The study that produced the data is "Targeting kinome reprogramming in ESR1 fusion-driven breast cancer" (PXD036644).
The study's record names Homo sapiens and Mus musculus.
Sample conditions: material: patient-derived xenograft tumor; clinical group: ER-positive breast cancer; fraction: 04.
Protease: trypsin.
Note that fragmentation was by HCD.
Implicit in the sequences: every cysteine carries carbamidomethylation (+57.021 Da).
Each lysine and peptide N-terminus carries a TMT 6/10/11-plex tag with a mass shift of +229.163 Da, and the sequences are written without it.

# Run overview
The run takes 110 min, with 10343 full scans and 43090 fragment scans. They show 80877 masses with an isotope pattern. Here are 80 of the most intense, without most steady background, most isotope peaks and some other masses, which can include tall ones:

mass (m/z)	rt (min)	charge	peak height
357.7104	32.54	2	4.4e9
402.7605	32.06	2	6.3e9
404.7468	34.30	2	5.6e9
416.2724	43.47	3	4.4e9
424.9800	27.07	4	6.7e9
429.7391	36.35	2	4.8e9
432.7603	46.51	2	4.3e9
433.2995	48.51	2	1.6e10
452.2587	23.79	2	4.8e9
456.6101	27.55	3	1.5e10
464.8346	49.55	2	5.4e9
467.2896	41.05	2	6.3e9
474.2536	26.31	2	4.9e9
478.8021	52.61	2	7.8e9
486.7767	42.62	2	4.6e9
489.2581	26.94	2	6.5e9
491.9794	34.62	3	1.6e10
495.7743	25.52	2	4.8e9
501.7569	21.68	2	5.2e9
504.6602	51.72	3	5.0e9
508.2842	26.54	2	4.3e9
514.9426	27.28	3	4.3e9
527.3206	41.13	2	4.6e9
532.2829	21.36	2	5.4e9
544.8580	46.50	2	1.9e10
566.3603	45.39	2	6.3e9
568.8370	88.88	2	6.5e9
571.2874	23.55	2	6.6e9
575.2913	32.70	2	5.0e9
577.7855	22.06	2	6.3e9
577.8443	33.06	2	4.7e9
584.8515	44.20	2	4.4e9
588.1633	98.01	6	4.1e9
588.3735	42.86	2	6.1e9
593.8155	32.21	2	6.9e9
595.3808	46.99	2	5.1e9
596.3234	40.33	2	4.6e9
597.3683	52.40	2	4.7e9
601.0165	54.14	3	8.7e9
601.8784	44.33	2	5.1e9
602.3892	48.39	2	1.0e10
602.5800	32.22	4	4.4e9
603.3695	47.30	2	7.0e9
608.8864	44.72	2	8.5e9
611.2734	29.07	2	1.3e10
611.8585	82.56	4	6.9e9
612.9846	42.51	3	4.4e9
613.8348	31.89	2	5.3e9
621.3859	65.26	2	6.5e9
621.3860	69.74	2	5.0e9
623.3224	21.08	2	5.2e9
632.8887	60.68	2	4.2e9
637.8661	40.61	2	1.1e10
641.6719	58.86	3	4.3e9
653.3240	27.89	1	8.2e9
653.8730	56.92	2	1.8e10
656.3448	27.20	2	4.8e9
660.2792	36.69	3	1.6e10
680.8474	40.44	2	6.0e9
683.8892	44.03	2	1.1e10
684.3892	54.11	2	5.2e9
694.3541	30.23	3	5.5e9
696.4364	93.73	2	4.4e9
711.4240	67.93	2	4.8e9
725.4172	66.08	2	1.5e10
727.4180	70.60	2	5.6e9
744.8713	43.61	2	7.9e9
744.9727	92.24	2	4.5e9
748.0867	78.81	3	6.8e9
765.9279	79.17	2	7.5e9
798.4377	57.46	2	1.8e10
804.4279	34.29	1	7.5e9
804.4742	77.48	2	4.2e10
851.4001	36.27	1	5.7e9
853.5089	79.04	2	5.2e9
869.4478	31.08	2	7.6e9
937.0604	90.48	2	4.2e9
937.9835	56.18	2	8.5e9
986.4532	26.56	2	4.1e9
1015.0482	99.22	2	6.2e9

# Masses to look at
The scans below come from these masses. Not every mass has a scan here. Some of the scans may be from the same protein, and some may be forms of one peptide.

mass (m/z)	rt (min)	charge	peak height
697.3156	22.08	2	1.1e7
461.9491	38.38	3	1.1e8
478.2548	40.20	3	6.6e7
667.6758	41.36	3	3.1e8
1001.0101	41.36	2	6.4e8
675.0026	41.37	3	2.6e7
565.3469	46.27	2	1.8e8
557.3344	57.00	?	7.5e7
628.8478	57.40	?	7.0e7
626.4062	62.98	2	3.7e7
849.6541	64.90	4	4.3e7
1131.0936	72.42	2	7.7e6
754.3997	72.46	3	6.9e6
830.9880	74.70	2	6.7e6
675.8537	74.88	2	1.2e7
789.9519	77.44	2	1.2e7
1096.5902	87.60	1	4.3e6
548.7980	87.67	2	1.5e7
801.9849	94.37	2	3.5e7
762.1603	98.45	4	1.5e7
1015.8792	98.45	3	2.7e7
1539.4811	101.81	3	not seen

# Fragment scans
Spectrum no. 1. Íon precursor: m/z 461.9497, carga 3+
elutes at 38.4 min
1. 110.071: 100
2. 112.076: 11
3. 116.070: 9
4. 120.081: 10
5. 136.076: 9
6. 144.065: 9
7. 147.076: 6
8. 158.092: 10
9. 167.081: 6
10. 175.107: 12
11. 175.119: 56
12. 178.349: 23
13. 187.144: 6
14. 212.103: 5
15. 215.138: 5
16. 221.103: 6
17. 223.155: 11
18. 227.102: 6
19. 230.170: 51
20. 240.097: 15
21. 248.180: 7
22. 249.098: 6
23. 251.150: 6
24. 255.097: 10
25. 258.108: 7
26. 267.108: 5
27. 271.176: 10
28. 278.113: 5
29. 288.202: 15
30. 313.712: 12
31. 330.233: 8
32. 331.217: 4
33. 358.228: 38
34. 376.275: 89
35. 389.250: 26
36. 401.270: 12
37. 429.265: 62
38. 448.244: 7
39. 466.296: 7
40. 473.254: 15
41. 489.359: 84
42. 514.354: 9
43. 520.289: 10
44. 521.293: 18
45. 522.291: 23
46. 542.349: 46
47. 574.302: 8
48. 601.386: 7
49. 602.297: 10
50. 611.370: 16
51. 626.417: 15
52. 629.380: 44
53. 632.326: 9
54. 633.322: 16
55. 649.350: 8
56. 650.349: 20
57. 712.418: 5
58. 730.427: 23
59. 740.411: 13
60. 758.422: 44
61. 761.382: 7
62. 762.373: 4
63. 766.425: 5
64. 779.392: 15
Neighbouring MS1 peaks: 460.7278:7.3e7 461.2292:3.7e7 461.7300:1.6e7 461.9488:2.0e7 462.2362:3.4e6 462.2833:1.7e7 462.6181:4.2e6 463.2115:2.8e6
Annotation: Imm-H = 110.071 | HL-CO internal = 223.155 | cleaved tag = 230.170 | EH-H2O internal = 249.098 | HL internal = 251.150 | EH internal = 267.108 | y3++ = 313.712 | a1+ = 330.233 | b1+ = 358.228 | y1+ = 376.275 | a2+ = 401.270 | b2+ = 429.265 | b6++ = 448.244 | y2+ = 489.359 | a3+ = 514.354 | b3+ = 542.349 | a4+ = 601.386 | b4-H2O+ = 611.370 | y3+ = 626.417 | b4+ = 629.380 | a5+ = 730.427 | b5-H2O+ = 740.411 | b5+ = 758.422
Sequences that fit: {"QALSEHLK": 0.99}
From: Stress-induced-phosphoprotein 1 (STIP1, P31948, Homo sapiens)

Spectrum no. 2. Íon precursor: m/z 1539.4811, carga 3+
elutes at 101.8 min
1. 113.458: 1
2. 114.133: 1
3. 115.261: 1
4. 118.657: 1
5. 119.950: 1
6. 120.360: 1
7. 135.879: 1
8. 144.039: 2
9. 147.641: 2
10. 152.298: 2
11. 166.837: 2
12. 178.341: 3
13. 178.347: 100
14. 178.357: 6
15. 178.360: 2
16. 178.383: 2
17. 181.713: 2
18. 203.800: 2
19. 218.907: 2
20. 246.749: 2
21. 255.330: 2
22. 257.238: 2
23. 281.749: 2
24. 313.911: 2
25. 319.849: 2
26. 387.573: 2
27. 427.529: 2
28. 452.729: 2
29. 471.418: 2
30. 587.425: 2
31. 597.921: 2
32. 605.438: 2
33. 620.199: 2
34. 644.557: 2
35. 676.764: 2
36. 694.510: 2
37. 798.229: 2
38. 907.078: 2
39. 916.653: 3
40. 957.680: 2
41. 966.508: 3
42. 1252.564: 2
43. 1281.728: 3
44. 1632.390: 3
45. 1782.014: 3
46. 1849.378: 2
Annotation: none
Sequences that fit: no peptide assigned

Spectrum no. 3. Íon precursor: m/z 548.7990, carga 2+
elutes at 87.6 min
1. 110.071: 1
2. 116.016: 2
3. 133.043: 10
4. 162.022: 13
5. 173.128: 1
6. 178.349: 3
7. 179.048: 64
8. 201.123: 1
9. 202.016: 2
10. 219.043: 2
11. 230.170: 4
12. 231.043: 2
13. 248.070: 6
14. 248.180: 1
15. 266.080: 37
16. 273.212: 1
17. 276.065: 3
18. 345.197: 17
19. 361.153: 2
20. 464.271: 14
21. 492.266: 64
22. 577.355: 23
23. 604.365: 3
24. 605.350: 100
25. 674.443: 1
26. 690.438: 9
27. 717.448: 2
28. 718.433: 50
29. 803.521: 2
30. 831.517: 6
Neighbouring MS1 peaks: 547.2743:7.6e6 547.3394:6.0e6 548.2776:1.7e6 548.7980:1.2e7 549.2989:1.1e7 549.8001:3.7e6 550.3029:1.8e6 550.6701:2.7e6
Annotation: Imm-C(cam) = 133.043 | LS-CO internal = 173.128 | y1+ = 179.048 | LS internal = 201.123 | cleaved tag = 230.170 | y2-H2O+ = 248.070 | y2+ = 266.080 | b1+ = 345.197 | y3-H2O+ = 361.153 | a2+ = 464.271 | b2+ = 492.266 | a3+ = 577.355 | b3+ = 605.350 | a4+ = 690.438 | b4+ = 718.433 | a5+ = 803.521 | b5+ = 831.517
Sequences that fit: {"DFIILSC": 0.99}
From: Regulator of nonsense transcripts 1 (UPF1, Q92900, Homo sapiens)

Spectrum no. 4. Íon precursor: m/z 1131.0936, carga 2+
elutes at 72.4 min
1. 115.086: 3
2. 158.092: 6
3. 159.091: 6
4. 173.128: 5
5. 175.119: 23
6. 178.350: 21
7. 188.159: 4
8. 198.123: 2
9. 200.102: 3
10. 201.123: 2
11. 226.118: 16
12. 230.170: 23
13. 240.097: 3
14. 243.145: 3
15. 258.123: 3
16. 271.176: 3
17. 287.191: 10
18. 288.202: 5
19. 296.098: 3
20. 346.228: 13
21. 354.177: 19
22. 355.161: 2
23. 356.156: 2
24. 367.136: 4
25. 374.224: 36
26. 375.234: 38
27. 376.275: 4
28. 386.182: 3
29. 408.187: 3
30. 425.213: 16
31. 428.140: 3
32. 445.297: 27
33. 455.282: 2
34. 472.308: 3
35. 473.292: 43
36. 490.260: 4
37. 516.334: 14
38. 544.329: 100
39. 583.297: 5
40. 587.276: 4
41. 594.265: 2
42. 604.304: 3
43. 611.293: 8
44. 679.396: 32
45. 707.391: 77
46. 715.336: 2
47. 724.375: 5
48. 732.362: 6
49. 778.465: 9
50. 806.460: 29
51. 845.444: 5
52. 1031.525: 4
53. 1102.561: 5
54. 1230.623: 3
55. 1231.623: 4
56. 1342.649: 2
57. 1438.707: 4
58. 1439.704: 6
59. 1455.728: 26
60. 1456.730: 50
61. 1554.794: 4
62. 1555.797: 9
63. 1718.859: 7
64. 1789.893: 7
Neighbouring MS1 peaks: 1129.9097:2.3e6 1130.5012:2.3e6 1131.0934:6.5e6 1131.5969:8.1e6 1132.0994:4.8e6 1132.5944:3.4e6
Annotation: y1-NH3+ = 158.092 | Imm-W = 159.091 | SL-CO internal = 173.128 | y1+ = 175.119 | PQ-CO internal = 198.123 | QA internal = 200.102 | SL internal = 201.123 | PQ internal = 226.118 | cleaved tag = 230.170 | AW internal = 258.123 | y2-NH3+ = 271.176 | b1+ = 287.191 | y2+ = 288.202 | a2+ = 346.228 | PQQ internal = 354.177 | b2+ = 374.224 | y3+ = 375.234 | QAW internal = 386.182 | PQQA internal = 425.213 | a3+ = 445.297 | b3-H2O+ = 455.282 | b3+ = 473.292 | y4+ = 490.260 | a4+ = 516.334 | b4+ = 544.329 | y5-NH3+ = 587.276 | y5+ = 604.304 | PQQAW internal = 611.293 | a5+ = 679.396 | b5+ = 707.391 | y6-NH3+ = 715.336 | PQQAWI internal = 724.375 | y6+ = 732.362 | a6+ = 778.465 | b6+ = 806.460 | y7+ = 845.444 | y8+ = 1031.525 | y9+ = 1102.561 | y10+ = 1230.623 | y10+ 13C = 1231.623 | y12-NH3+ = 1438.707 | y12-NH3+ 13C = 1439.704 | y12+ = 1455.728 | y13+ = 1554.794
Sequences that fit: {"GSVAYVPQQAWIQNDSLR": 0.99}
From: Multidrug resistance-associated protein 1 (Abcc1, O35379, Mus musculus)

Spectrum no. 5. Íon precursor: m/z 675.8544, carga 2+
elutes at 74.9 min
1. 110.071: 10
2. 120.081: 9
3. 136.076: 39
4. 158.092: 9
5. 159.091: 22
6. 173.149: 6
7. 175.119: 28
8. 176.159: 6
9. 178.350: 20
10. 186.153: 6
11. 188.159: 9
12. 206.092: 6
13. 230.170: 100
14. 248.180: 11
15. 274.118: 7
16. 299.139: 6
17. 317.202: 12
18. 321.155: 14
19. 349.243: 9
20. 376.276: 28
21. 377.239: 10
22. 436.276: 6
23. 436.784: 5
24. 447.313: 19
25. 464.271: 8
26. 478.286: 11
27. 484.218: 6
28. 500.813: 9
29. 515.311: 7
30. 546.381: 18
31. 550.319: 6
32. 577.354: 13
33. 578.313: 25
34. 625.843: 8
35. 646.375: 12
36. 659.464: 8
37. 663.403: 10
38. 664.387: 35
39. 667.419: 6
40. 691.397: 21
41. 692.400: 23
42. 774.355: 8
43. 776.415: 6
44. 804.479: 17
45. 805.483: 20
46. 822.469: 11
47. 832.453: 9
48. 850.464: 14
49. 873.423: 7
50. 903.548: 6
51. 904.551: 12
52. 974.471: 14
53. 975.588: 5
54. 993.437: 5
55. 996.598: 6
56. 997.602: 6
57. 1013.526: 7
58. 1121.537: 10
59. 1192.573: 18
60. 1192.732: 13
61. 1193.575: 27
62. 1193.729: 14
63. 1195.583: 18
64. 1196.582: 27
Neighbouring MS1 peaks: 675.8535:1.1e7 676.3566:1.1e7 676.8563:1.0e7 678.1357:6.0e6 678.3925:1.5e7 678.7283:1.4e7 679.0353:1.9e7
Annotation: Imm-F = 120.081 | Imm-Y = 136.076 | y1-NH3+ = 158.092 | Imm-W = 159.091 | y1+ = 175.119 | cleaved tag = 230.170 | y2-NH3+ = 321.155 | a1+ = 349.243 | b1+ = 377.239 | b2+ = 478.286 | y3-NH3+ = 484.218 | b3+ = 577.354 | b4-H2O+ = 646.375 | b4+ = 664.387 | y5+ = 774.355 | a5+ = 822.469 | b5-H2O+ = 832.453 | b5+ = 850.464 | y6+ = 873.423 | y7+ = 974.471 | b6+ = 1013.526
Sequences that fit: {"FTVSWYYR": 0.99}
From: Prostaglandin F2 receptor negative regulator (PTGFRN, Q9P2B2, Homo sapiens)
Probable second peptide in the scan: SFNLIVAK [z=2] - y1+ = 376.276 | y2+ = 447.313 | b2+ = 464.271 | y3+ = 546.381 | b3+ = 578.313 | y4+ = 659.464 | b4+ = 691.397 | b5+ = 804.479 | b6+ = 903.548

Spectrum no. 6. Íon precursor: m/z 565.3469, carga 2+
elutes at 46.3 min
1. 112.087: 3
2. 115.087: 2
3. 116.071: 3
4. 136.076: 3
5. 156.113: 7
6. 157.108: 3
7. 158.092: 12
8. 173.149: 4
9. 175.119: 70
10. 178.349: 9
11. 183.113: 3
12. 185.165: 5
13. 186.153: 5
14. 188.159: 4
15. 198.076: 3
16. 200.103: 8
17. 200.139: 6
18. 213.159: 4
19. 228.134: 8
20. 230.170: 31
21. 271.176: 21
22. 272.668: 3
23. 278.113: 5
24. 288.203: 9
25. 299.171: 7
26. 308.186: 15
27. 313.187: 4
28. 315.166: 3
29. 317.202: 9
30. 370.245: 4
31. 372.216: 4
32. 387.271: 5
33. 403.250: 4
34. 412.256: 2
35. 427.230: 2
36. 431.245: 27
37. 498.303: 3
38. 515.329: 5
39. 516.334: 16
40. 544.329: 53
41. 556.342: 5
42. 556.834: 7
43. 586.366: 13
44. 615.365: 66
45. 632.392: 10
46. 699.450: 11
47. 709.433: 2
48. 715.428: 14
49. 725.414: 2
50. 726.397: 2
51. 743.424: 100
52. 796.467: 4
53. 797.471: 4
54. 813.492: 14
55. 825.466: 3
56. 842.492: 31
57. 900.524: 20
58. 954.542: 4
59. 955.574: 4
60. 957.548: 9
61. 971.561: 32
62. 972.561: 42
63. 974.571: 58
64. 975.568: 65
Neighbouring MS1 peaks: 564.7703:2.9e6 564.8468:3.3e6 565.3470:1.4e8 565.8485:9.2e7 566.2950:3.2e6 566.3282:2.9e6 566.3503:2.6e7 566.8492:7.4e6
Annotation: Imm-R-NH3 = 112.087 | y1-H2O+ = 157.108 | y1-NH3+ = 158.092 | y1+ = 175.119 | VI-CO internal = 185.165 | AQ internal = 200.103 | NL-CO internal = 200.139 | VI internal = 213.159 | NL internal = 228.134 | cleaved tag = 230.170 | y2-NH3+ = 271.176 | y2+ = 288.203 | NLA internal = 299.171 | LAQ internal = 313.187 | b1+ = 317.202 | y3-NH3+ = 370.245 | y3+ = 387.271 | a2+ = 403.250 | LAQV internal = 412.256 | NLAQ internal = 427.230 | b2+ = 431.245 | y4-NH3+ = 498.303 | y4+ = 515.329 | a3+ = 516.334 | b3+ = 544.329 | parent-H2O++ = 556.342 | parent-NH3++ = 556.834 | y5+ = 586.366 | b4+ = 615.365 | y6+ = 699.450 | a5+ = 715.428 | b5-H2O+ = 725.414 | b5-NH3+ = 726.397 | b5+ = 743.424 | y7-NH3+ = 796.467 | y7+ = 813.492 | b6-NH3+ = 825.466 | b6+ = 842.492 | b7+ = 955.574
Sequences that fit: {"SNLAQVIR": 0.99}
From: Centrosomal protein of 131 kDa (CEP131, Q9UPN4, Homo sapiens)

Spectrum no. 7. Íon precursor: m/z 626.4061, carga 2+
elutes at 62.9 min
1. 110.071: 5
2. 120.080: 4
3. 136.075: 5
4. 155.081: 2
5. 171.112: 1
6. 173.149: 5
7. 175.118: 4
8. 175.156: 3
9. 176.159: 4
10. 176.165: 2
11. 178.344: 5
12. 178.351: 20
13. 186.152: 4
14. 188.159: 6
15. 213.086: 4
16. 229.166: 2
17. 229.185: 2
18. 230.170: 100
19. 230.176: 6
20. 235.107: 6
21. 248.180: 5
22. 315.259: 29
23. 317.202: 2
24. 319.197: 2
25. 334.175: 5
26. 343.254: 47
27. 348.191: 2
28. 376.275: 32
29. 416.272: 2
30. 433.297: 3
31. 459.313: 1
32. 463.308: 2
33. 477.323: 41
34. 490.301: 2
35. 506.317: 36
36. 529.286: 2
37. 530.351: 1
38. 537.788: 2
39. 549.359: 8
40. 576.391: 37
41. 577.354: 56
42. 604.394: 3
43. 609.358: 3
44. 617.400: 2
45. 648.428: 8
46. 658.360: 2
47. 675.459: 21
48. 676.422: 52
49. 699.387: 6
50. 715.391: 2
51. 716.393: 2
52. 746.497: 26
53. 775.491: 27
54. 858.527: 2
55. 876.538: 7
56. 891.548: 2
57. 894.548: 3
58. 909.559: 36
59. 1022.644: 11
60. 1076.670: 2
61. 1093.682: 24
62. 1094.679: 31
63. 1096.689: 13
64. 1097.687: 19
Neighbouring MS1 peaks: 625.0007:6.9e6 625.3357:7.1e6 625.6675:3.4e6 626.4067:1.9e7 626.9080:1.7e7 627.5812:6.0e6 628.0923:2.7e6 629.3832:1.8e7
Annotation: Imm-Y = 136.075 | AV internal = 171.112 | cleaved tag = 230.170 | YA internal = 235.107 | a1+ = 315.259 | YAV internal = 334.175 | b1+ = 343.254 | y1+ = 376.275 | y2-H2O+ = 459.313 | y2+ = 477.323 | b2+ = 506.317 | a3+ = 549.359 | y3+ = 576.391 | b3+ = 577.354 | parent-H2O++ = 617.400 | a4+ = 648.428 | y4+ = 675.459 | b4+ = 676.422 | y5+ = 746.497 | b5+ = 775.491 | b6-H2O+ = 858.527 | b6+ = 876.538 | y6-H2O+ = 891.548 | y6+ = 909.559
Sequences that fit: {"LYAVVTK": 0.99}
From: Tyrosine-protein kinase Lyn (Lyn, P25911, Mus musculus) (or a close relative)

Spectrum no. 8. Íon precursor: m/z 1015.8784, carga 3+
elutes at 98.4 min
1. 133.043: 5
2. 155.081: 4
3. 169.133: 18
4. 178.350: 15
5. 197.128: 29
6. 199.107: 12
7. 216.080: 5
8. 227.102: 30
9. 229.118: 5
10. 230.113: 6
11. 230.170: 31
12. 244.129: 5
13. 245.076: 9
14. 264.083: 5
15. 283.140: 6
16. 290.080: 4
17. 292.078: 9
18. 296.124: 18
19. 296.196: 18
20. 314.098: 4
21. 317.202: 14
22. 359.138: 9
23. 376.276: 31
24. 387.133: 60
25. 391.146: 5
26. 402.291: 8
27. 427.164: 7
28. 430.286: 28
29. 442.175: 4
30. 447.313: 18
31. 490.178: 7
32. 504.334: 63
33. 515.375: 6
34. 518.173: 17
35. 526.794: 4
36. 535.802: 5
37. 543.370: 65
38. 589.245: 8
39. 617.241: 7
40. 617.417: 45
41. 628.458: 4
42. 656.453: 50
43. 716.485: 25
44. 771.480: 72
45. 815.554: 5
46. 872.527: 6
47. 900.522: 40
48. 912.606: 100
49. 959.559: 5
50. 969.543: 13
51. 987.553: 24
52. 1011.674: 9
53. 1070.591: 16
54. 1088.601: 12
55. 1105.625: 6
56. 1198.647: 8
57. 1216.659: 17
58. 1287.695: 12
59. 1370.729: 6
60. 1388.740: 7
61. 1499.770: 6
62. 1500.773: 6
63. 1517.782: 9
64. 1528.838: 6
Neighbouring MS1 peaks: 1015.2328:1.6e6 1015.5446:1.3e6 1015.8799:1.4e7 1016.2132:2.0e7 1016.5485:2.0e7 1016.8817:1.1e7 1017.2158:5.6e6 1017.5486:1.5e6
Annotation: Imm-C(cam) = 133.043 | VP-CO internal = 169.133 | VP internal = 197.128 | EP-CO internal = 199.107 | EP internal = 227.102 | ID internal = 229.118 | TQ internal = 230.113 | cleaved tag = 230.170 | DE internal = 245.076 | CM-CO internal = 264.083 | EC internal = 290.080 | CM internal = 292.078 | VPV internal = 296.196 | b1+ = 317.202 | y1+ = 376.276 | PEC internal = 387.133 | CMV internal = 391.146 | a2+ = 402.291 | b2+ = 430.286 | y2+ = 447.313 | y3+ = 504.334 | a3+ = 515.375 | PECM internal = 518.173 | b3+ = 543.370 | PECMV internal = 617.241 | y4+ = 617.417 | a4+ = 628.458 | b4+ = 656.453 | y5+ = 716.485 | b5+ = 771.480 | y6+ = 815.554 | a6+ = 872.527 | b6+ = 900.522 | y7+ = 912.606 | a7+ = 959.559 | b7-H2O+ = 969.543 | b7+ = 987.553 | y8+ = 1011.674 | b8-H2O+ = 1070.591 | b8+ = 1088.601 | b9-H2O+ = 1198.647 | b9+ = 1216.659 | b10+ = 1287.695 | b11-H2O+ = 1370.729 | b11+ = 1388.740 | b12-H2O+ = 1499.770 | b12-NH3+ = 1500.773 | b12+ = 1517.782 | y12+ = 1528.838
Sequences that fit: {"SILIDESTQATEPECMVPVVLGAK": 0.99}
From: Regulator of nonsense transcripts 1 (UPF1, Q92900, Homo sapiens)

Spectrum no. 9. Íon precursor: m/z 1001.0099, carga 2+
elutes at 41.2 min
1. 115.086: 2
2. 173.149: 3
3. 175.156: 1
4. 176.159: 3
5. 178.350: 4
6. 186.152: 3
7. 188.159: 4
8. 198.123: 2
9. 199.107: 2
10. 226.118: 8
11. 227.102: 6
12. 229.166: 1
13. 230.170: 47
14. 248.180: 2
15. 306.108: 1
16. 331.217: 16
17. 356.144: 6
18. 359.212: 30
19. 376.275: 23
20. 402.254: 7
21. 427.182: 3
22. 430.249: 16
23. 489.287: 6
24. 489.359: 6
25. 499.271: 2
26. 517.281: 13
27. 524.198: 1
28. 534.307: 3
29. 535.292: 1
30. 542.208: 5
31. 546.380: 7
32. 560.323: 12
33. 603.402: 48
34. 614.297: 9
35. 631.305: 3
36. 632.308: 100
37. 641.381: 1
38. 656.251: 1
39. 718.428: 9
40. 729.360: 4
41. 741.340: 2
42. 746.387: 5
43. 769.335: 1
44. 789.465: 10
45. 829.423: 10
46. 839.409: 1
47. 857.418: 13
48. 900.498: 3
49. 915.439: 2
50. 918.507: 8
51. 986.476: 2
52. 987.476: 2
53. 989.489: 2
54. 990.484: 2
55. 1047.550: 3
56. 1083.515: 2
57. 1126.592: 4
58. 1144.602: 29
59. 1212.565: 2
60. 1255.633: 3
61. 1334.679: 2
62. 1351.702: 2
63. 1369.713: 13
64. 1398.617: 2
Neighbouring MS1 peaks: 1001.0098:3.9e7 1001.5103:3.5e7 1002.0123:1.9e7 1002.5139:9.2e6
Annotation: PQ-CO internal = 198.123 | PE-CO internal = 199.107 | PQ internal = 226.118 | PE internal = 227.102 | cleaved tag = 230.170 | a1+ = 331.217 | PEE internal = 356.144 | b1+ = 359.212 | y1+ = 376.275 | a2+ = 402.254 | PEEA internal = 427.182 | b2+ = 430.249 | a3+ = 489.287 | y2+ = 489.359 | b3-H2O+ = 499.271 | b3+ = 517.281 | PEEAD internal = 542.208 | y3+ = 546.380 | y4+ = 603.402 | b4-H2O+ = 614.297 | b4+ = 632.308 | y5+ = 718.428 | b5+ = 729.360 | y6+ = 789.465 | a6+ = 829.423 | b6-H2O+ = 839.409 | b6+ = 857.418 | y7-H2O+ = 900.498 | y7+ = 918.507 | y8+ = 1047.550 | b8+ = 1083.515 | y9-H2O+ = 1126.592 | y9+ = 1144.602 | b9+ = 1212.565 | y10-NH3+ = 1255.633 | y11-H2O+ = 1351.702 | y11+ = 1369.713 | b11+ = 1398.617
Sequences that fit: {"EASDPQPEEADGGLK": 0.99}
From: F-actin-capping protein subunit alpha-1 (CAPZA1, P52907, Homo sapiens)

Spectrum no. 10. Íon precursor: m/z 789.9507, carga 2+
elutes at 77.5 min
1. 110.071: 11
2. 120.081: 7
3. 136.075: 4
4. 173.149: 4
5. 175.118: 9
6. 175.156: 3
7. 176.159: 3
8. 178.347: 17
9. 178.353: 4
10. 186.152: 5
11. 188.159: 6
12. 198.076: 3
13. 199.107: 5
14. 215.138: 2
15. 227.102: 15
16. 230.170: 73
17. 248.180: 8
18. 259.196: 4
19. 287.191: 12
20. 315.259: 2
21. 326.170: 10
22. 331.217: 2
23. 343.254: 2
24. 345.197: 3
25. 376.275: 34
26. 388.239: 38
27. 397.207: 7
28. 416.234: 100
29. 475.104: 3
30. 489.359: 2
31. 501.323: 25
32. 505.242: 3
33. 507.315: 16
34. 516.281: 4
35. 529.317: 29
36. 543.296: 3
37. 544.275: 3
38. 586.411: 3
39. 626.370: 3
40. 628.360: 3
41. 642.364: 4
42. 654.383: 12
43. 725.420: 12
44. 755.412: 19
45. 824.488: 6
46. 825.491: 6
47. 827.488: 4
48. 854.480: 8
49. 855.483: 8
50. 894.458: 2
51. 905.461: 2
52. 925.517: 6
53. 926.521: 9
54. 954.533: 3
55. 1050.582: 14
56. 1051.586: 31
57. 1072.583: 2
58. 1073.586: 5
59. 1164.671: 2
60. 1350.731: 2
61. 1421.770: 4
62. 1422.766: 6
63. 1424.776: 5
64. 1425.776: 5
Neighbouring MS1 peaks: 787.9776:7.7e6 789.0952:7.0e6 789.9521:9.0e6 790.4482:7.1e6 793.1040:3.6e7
Annotation: Imm-F = 120.081 | PE-CO internal = 199.107 | PE internal = 227.102 | cleaved tag = 230.170 | a1+ = 259.196 | b1+ = 287.191 | PEV internal = 326.170 | y1+ = 376.275 | a2+ = 388.239 | PEVA internal = 397.207 | b2+ = 416.234 | a3+ = 501.323 | y2+ = 507.315 | b3+ = 529.317 | PEVAF internal = 544.275 | b4+ = 626.370 | y3+ = 654.383 | y4+ = 725.420 | b5+ = 755.412 | y5+ = 824.488 | b6+ = 854.480 | b6+ 13C = 855.483 | b7+ = 925.517 | y7+ = 1050.582 | b8+ = 1072.583
Sequences that fit: {"GEIPEVAFMK": 0.99}
From: Nuclear RNA export factor 1 (NXF1, Q9UBU9, Homo sapiens)

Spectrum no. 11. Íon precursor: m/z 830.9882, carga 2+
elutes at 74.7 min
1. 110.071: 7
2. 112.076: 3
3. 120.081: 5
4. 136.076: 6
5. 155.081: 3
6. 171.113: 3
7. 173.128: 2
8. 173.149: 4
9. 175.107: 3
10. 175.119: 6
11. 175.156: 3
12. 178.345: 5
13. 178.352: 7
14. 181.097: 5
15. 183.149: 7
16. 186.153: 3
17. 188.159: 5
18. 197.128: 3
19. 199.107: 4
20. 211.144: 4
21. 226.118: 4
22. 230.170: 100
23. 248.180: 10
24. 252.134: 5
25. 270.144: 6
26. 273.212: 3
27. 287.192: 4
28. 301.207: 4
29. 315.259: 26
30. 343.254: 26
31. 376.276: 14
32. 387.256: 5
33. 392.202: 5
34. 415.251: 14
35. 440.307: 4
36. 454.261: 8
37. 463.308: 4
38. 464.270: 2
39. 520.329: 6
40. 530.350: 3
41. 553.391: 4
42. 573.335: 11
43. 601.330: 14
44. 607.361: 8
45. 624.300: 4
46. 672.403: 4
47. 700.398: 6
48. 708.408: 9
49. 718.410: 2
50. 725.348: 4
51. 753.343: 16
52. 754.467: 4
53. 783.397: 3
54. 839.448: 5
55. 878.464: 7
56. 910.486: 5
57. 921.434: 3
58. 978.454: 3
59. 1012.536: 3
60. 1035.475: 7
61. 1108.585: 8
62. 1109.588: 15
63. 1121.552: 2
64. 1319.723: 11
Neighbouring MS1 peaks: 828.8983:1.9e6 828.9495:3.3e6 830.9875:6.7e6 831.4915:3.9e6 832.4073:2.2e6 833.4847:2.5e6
Annotation: cleaved tag = 230.170 | PTA-H2O internal = 252.134 | PTA internal = 270.144 | a1+ = 315.259 | b1+ = 343.254 | y1+ = 376.276 | b2+ = 440.307 | y2+ = 463.308 | y3+ = 520.329 | b3+ = 553.391 | y4+ = 607.361 | y5+ = 708.408 | y6+ = 839.448 | y7+ = 910.486 | y9+ = 1108.585
Sequences that fit: {"IPLPTAMTSGSK": 0.99}
From: Transmembrane protein 131 (TMEM131, Q92545, Homo sapiens)

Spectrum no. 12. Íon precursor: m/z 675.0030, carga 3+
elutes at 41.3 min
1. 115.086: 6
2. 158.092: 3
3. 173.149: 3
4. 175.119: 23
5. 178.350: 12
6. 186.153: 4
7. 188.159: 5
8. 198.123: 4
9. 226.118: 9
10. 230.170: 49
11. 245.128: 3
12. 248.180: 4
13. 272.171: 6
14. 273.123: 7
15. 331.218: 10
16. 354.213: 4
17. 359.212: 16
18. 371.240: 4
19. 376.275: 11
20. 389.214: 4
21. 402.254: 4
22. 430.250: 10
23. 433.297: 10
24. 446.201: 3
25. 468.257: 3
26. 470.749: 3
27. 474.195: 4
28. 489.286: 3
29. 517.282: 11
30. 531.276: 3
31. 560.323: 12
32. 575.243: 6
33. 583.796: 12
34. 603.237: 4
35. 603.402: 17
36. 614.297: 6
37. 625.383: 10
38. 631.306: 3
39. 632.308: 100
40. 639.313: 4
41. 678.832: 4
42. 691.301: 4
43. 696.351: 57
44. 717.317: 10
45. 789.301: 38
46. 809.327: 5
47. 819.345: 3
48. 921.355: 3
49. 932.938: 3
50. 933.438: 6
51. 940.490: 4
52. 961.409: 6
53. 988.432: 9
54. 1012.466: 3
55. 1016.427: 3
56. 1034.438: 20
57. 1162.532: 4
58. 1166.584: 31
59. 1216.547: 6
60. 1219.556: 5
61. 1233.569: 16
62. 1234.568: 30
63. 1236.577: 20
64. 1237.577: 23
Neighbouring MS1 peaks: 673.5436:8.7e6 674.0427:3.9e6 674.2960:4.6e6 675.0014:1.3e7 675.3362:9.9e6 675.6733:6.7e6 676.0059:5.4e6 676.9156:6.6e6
Compared with scan 9, the neutral mass is about 21.98 Da heavier. The peaks in common include that scan's b1+, b2+, b3+, b4+, y1+ and y4+. Moved by the same mass: that scan's y7+ to 940.490, y9+ to 1166.584.
Annotation: PQ-CO internal = 198.123 | PQ internal = 226.118 | cleaved tag = 230.170 | a1+ = 331.218 | b1+ = 359.212 | y1+ = 376.275 | a2+ = 402.254 | b2+ = 430.250 | y7++ = 470.749 | a3+ = 489.286 | b3+ = 517.282 | y9++ = 583.796 | PQPEE(+21.98) internal = 603.237 | y4+ = 603.402 | b4-H2O+ = 614.297 | b4+ = 632.308 | y10-NH3++ = 639.313 | y11++ = 696.351 | y7+ = 940.490 | y9+ = 1166.584
Sequences that fit: {"EASDPQPEEADGGLK with a sodium ion in place of a proton (+21.982 Da); the site is not settled": 0.90}
From: F-actin-capping protein subunit alpha-1 (CAPZA1, P52907, Homo sapiens)

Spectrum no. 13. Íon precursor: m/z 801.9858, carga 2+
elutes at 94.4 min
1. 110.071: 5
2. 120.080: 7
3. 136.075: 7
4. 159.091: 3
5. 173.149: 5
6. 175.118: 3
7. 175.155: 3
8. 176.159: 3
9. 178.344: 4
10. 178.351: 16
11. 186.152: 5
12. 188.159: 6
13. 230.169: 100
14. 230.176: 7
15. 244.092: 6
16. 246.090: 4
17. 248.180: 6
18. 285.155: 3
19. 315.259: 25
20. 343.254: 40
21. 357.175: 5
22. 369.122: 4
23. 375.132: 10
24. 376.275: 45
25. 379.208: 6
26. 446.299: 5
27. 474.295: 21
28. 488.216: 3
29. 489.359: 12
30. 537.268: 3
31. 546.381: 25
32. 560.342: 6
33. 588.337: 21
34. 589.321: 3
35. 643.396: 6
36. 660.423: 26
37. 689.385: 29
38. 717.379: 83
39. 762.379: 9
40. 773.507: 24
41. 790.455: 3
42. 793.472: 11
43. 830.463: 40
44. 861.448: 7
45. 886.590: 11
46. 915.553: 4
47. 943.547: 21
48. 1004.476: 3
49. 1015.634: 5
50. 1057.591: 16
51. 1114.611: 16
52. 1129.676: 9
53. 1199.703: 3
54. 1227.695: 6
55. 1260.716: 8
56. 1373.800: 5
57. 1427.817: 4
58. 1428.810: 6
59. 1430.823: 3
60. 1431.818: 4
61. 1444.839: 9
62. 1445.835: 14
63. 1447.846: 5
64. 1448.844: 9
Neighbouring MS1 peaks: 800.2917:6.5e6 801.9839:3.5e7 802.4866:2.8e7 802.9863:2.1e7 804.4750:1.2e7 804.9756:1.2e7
Annotation: cleaved tag = 230.169 | NE internal = 244.092 | MN internal = 246.090 | LNG internal = 285.155 | a1+ = 315.259 | b1+ = 343.254 | NEI internal = 357.175 | MNE internal = 375.132 | y1+ = 376.275 | a2+ = 446.299 | b2+ = 474.295 | MNEI internal = 488.216 | y2+ = 489.359 | y3+ = 546.381 | a3+ = 560.342 | b3+ = 588.337 | y4-NH3+ = 643.396 | y4+ = 660.423 | a4+ = 689.385 | b4+ = 717.379 | y5+ = 773.507 | parent-NH3++ = 793.472 | b5+ = 830.463 | y6+ = 886.590 | a6+ = 915.553 | b6+ = 943.547 | y7+ = 1015.634 | b7+ = 1057.591 | b8+ = 1114.611 | y8+ = 1129.676 | a9+ = 1199.703 | b9+ = 1227.695 | y9+ = 1260.716
Sequences that fit: {"LMNEILNGIK": 0.99}
From: Multidrug resistance-associated protein 1 (Abcc1, O35379, Mus musculus)

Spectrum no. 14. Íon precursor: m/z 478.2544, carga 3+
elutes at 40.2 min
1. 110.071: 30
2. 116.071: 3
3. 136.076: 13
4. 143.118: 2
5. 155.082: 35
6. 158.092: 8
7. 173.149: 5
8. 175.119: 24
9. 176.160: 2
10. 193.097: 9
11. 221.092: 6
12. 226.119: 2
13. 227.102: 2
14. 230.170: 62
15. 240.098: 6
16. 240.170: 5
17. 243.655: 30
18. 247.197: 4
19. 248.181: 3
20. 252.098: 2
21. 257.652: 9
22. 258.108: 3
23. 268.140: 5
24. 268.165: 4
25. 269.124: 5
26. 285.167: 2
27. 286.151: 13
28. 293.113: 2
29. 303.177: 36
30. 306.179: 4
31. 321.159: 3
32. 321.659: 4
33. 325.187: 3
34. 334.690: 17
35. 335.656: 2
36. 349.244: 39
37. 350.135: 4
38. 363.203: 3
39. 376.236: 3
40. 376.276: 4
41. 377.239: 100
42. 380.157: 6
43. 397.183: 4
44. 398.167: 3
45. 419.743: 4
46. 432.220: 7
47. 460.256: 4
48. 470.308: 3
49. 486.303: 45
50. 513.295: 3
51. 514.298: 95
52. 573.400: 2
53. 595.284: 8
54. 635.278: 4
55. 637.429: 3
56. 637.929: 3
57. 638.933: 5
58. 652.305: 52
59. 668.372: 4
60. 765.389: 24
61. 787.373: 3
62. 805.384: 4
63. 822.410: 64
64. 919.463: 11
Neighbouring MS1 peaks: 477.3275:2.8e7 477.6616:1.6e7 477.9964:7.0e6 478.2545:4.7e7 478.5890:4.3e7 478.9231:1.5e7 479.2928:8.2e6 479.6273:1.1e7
Annotation: Imm-H = 110.071 | Imm-Y = 136.076 | PG internal = 155.082 | y1-NH3+ = 158.092 | y1+ = 175.119 | GY-CO internal = 193.097 | GY internal = 221.092 | cleaved tag = 230.170 | EQ-H2O internal = 240.098 | b2++ = 257.652 | EQ internal = 258.108 | PGL internal = 268.165 | y2-H2O+ = 285.167 | y2-NH3+ = 286.151 | YE internal = 293.113 | y2+ = 303.177 | b3++ = 306.179 | PGLG internal = 325.187 | b4++ = 334.690 | a1+ = 349.244 | GYE internal = 350.135 | b1+ = 377.239 | b6++ = 419.743 | y3+ = 432.220 | a2+ = 486.303 | b2+ = 514.298 | y4+ = 595.284 | y5-NH3+ = 635.278 | y5+ = 652.305 | b4+ = 668.372 | y6+ = 765.389 | y7-NH3+ = 805.384 | y7+ = 822.410 | y8+ = 919.463
Sequences that fit: {"FHPGLGYEQR": 0.99}
From: Prostaglandin F2 receptor negative regulator (PTGFRN, Q9P2B2, Homo sapiens)

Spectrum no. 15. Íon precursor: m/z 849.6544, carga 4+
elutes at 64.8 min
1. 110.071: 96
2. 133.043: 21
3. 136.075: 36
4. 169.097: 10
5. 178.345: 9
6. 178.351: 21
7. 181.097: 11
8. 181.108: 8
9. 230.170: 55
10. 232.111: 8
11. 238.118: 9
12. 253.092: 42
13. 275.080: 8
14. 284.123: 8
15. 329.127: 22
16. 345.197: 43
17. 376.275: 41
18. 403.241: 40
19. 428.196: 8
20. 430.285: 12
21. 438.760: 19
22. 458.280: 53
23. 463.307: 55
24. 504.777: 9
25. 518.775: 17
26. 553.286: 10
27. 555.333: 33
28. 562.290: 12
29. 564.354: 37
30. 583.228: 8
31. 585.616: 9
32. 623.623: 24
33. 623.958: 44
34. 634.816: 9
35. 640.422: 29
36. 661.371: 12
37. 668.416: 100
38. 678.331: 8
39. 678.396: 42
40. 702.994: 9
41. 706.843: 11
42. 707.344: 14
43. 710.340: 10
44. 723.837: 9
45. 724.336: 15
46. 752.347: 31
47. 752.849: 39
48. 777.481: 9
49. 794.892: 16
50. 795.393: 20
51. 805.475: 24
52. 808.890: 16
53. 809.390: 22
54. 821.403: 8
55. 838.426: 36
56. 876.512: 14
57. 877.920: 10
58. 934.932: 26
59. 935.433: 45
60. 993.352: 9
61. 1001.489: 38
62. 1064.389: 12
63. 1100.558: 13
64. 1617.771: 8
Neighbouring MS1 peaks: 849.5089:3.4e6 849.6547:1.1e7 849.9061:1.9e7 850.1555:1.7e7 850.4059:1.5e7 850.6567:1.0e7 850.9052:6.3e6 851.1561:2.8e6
Annotation: Imm-H = 110.071 | Imm-C(cam) = 133.043 | Imm-Y = 136.075 | PA internal = 169.097 | cleaved tag = 230.170 | HD internal = 253.092 | CN internal = 275.080 | DPA internal = 284.123 | PAC internal = 329.127 | b1+ = 345.197 | y1+ = 376.275 | b5++ = 403.241 | PACV internal = 428.196 | a2+ = 430.285 | b6++ = 438.760 | b2+ = 458.280 | y2+ = 463.307 | b7++ = 518.775 | b8-H2O++ = 553.286 | b3+ = 555.333 | b8++ = 562.290 | y3+ = 564.354 | b14+++ = 623.623 | b14+++ 13C = 623.958 | b9-H2O++ = 634.816 | a4+ = 640.422 | y4-NH3+ = 661.371 | b4+ = 668.416 | y4+ = 678.396 | y10-H2O++ = 706.843 | y10-NH3++ = 707.344 | b10++ = 723.837 | b10++ 13C = 724.336 | b11++ = 752.347 | b11++ 13C = 752.849 | a5+ = 777.481 | b5+ = 805.475 | b12++ = 808.890 | b12++ 13C = 809.390 | y5-NH3+ = 821.403 | y5+ = 838.426 | b6+ = 876.512 | b14++ = 934.932 | b14++ 13C = 935.433 | y6+ = 1001.489 | y7+ = 1100.558
Sequences that fit: {"DLPIHACSYCGIHDPACVVYCNTSK": 0.99}
From: Regulator of nonsense transcripts 1 (UPF1, Q92900, Homo sapiens)

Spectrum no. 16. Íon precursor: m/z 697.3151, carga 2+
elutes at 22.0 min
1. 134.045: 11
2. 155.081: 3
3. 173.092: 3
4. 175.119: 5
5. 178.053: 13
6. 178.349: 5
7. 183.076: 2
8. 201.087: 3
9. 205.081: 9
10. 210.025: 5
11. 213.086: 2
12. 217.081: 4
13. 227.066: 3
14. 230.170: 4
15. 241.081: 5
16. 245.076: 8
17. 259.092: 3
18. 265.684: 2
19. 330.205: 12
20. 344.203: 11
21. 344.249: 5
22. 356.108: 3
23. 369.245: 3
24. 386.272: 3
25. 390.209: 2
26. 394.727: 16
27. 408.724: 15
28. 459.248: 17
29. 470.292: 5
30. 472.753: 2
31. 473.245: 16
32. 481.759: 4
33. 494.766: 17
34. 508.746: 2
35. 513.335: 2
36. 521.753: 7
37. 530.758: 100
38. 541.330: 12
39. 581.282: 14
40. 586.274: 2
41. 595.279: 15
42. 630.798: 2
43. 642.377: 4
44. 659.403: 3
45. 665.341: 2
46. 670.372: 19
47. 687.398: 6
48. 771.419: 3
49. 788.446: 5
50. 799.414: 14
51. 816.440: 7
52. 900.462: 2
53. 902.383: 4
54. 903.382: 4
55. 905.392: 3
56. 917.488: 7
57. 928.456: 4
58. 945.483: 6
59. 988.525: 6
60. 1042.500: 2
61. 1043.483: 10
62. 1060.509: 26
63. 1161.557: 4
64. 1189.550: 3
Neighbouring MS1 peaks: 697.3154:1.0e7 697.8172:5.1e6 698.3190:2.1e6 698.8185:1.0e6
Annotation: y1+ = 134.045 | TA-H2O internal = 155.081 | TA internal = 173.092 | AE-H2O internal = 183.076 | AE internal = 201.087 | y2+ = 205.081 | ED-CO internal = 217.081 | ED-H2O internal = 227.066 | cleaved tag = 230.170 | EE-H2O internal = 241.081 | ED internal = 245.076 | EE internal = 259.092 | b1+ = 386.272 | b5++ = 408.724 | b2-NH3+ = 470.292 | b6++ = 473.245 | b7-H2O++ = 521.753 | b7++ = 530.758 | b3-NH3+ = 541.330 | b8-H2O++ = 586.274 | b8++ = 595.279 | b9++ = 630.798 | a4+ = 659.403 | b4-NH3+ = 670.372 | b4+ = 687.398 | a5+ = 788.446 | b5-NH3+ = 799.414 | b5+ = 816.440 | a6+ = 917.488 | b6-NH3+ = 928.456 | b6+ = 945.483 | b7-H2O+ = 1042.500 | b7-NH3+ = 1043.483 | b7+ = 1060.509 | a8+ = 1161.557 | b8+ = 1189.550
Sequences that fit: {"RTAEEEDEAD": 0.99}
From: Ptms protein (Ptms, Q66JR8, Mus musculus)

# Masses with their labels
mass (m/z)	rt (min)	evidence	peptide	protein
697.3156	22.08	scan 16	RTAEEEDEAD	Ptms
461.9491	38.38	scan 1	QALSEHLK	STIP1
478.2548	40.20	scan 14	FHPGLGYEQR	PTGFRN
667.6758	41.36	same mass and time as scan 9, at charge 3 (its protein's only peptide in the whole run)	EASDPQPEEADGGLK	CAPZA1 (rests on one peptide)
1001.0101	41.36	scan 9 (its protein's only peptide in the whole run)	EASDPQPEEADGGLK	CAPZA1 (rests on one peptide)
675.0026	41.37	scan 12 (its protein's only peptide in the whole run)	EASDPQPEEADGGLK with a sodium ion in place of a proton (+21.982 Da); the site is not settled	CAPZA1 (rests on one peptide)
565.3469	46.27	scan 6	SNLAQVIR	CEP131
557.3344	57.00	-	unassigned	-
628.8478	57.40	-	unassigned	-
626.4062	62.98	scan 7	LYAVVTK	Lyn (or a close relative)
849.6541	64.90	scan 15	DLPIHACSYCGIHDPACVVYCNTSK	UPF1
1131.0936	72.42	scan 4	GSVAYVPQQAWIQNDSLR	Abcc1
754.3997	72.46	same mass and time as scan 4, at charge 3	GSVAYVPQQAWIQNDSLR	Abcc1
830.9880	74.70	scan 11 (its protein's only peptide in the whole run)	IPLPTAMTSGSK	TMEM131 (rests on one peptide)
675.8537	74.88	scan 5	FTVSWYYR	PTGFRN
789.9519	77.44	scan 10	GEIPEVAFMK	NXF1
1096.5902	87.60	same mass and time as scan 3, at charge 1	DFIILSC	UPF1
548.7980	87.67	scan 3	DFIILSC	UPF1
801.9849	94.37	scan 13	LMNEILNGIK	Abcc1
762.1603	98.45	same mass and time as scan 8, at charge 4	SILIDESTQATEPECMVPVVLGAK	UPF1
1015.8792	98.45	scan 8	SILIDESTQATEPECMVPVVLGAK	UPF1
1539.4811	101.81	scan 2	unassigned	-

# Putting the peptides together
- Scans 3, 8 and 15: 3 peptides of Regulator of nonsense transcripts 1 (UPF1, Q92900, Homo sapiens). These scans cover residues 117-141, 643-666 and 846-852 of its 1129 residues.
- Scans 4 and 13: 2 peptides of Multidrug resistance-associated protein 1 (Abcc1, O35379, Mus musculus). These scans cover residues 505-514 and 706-723 of its 1528 residues.
- Scans 5 and 14: 2 peptides of Prostaglandin F2 receptor negative regulator (PTGFRN, Q9P2B2, Homo sapiens). These scans cover residues 205-214 and 443-450 of its 879 residues.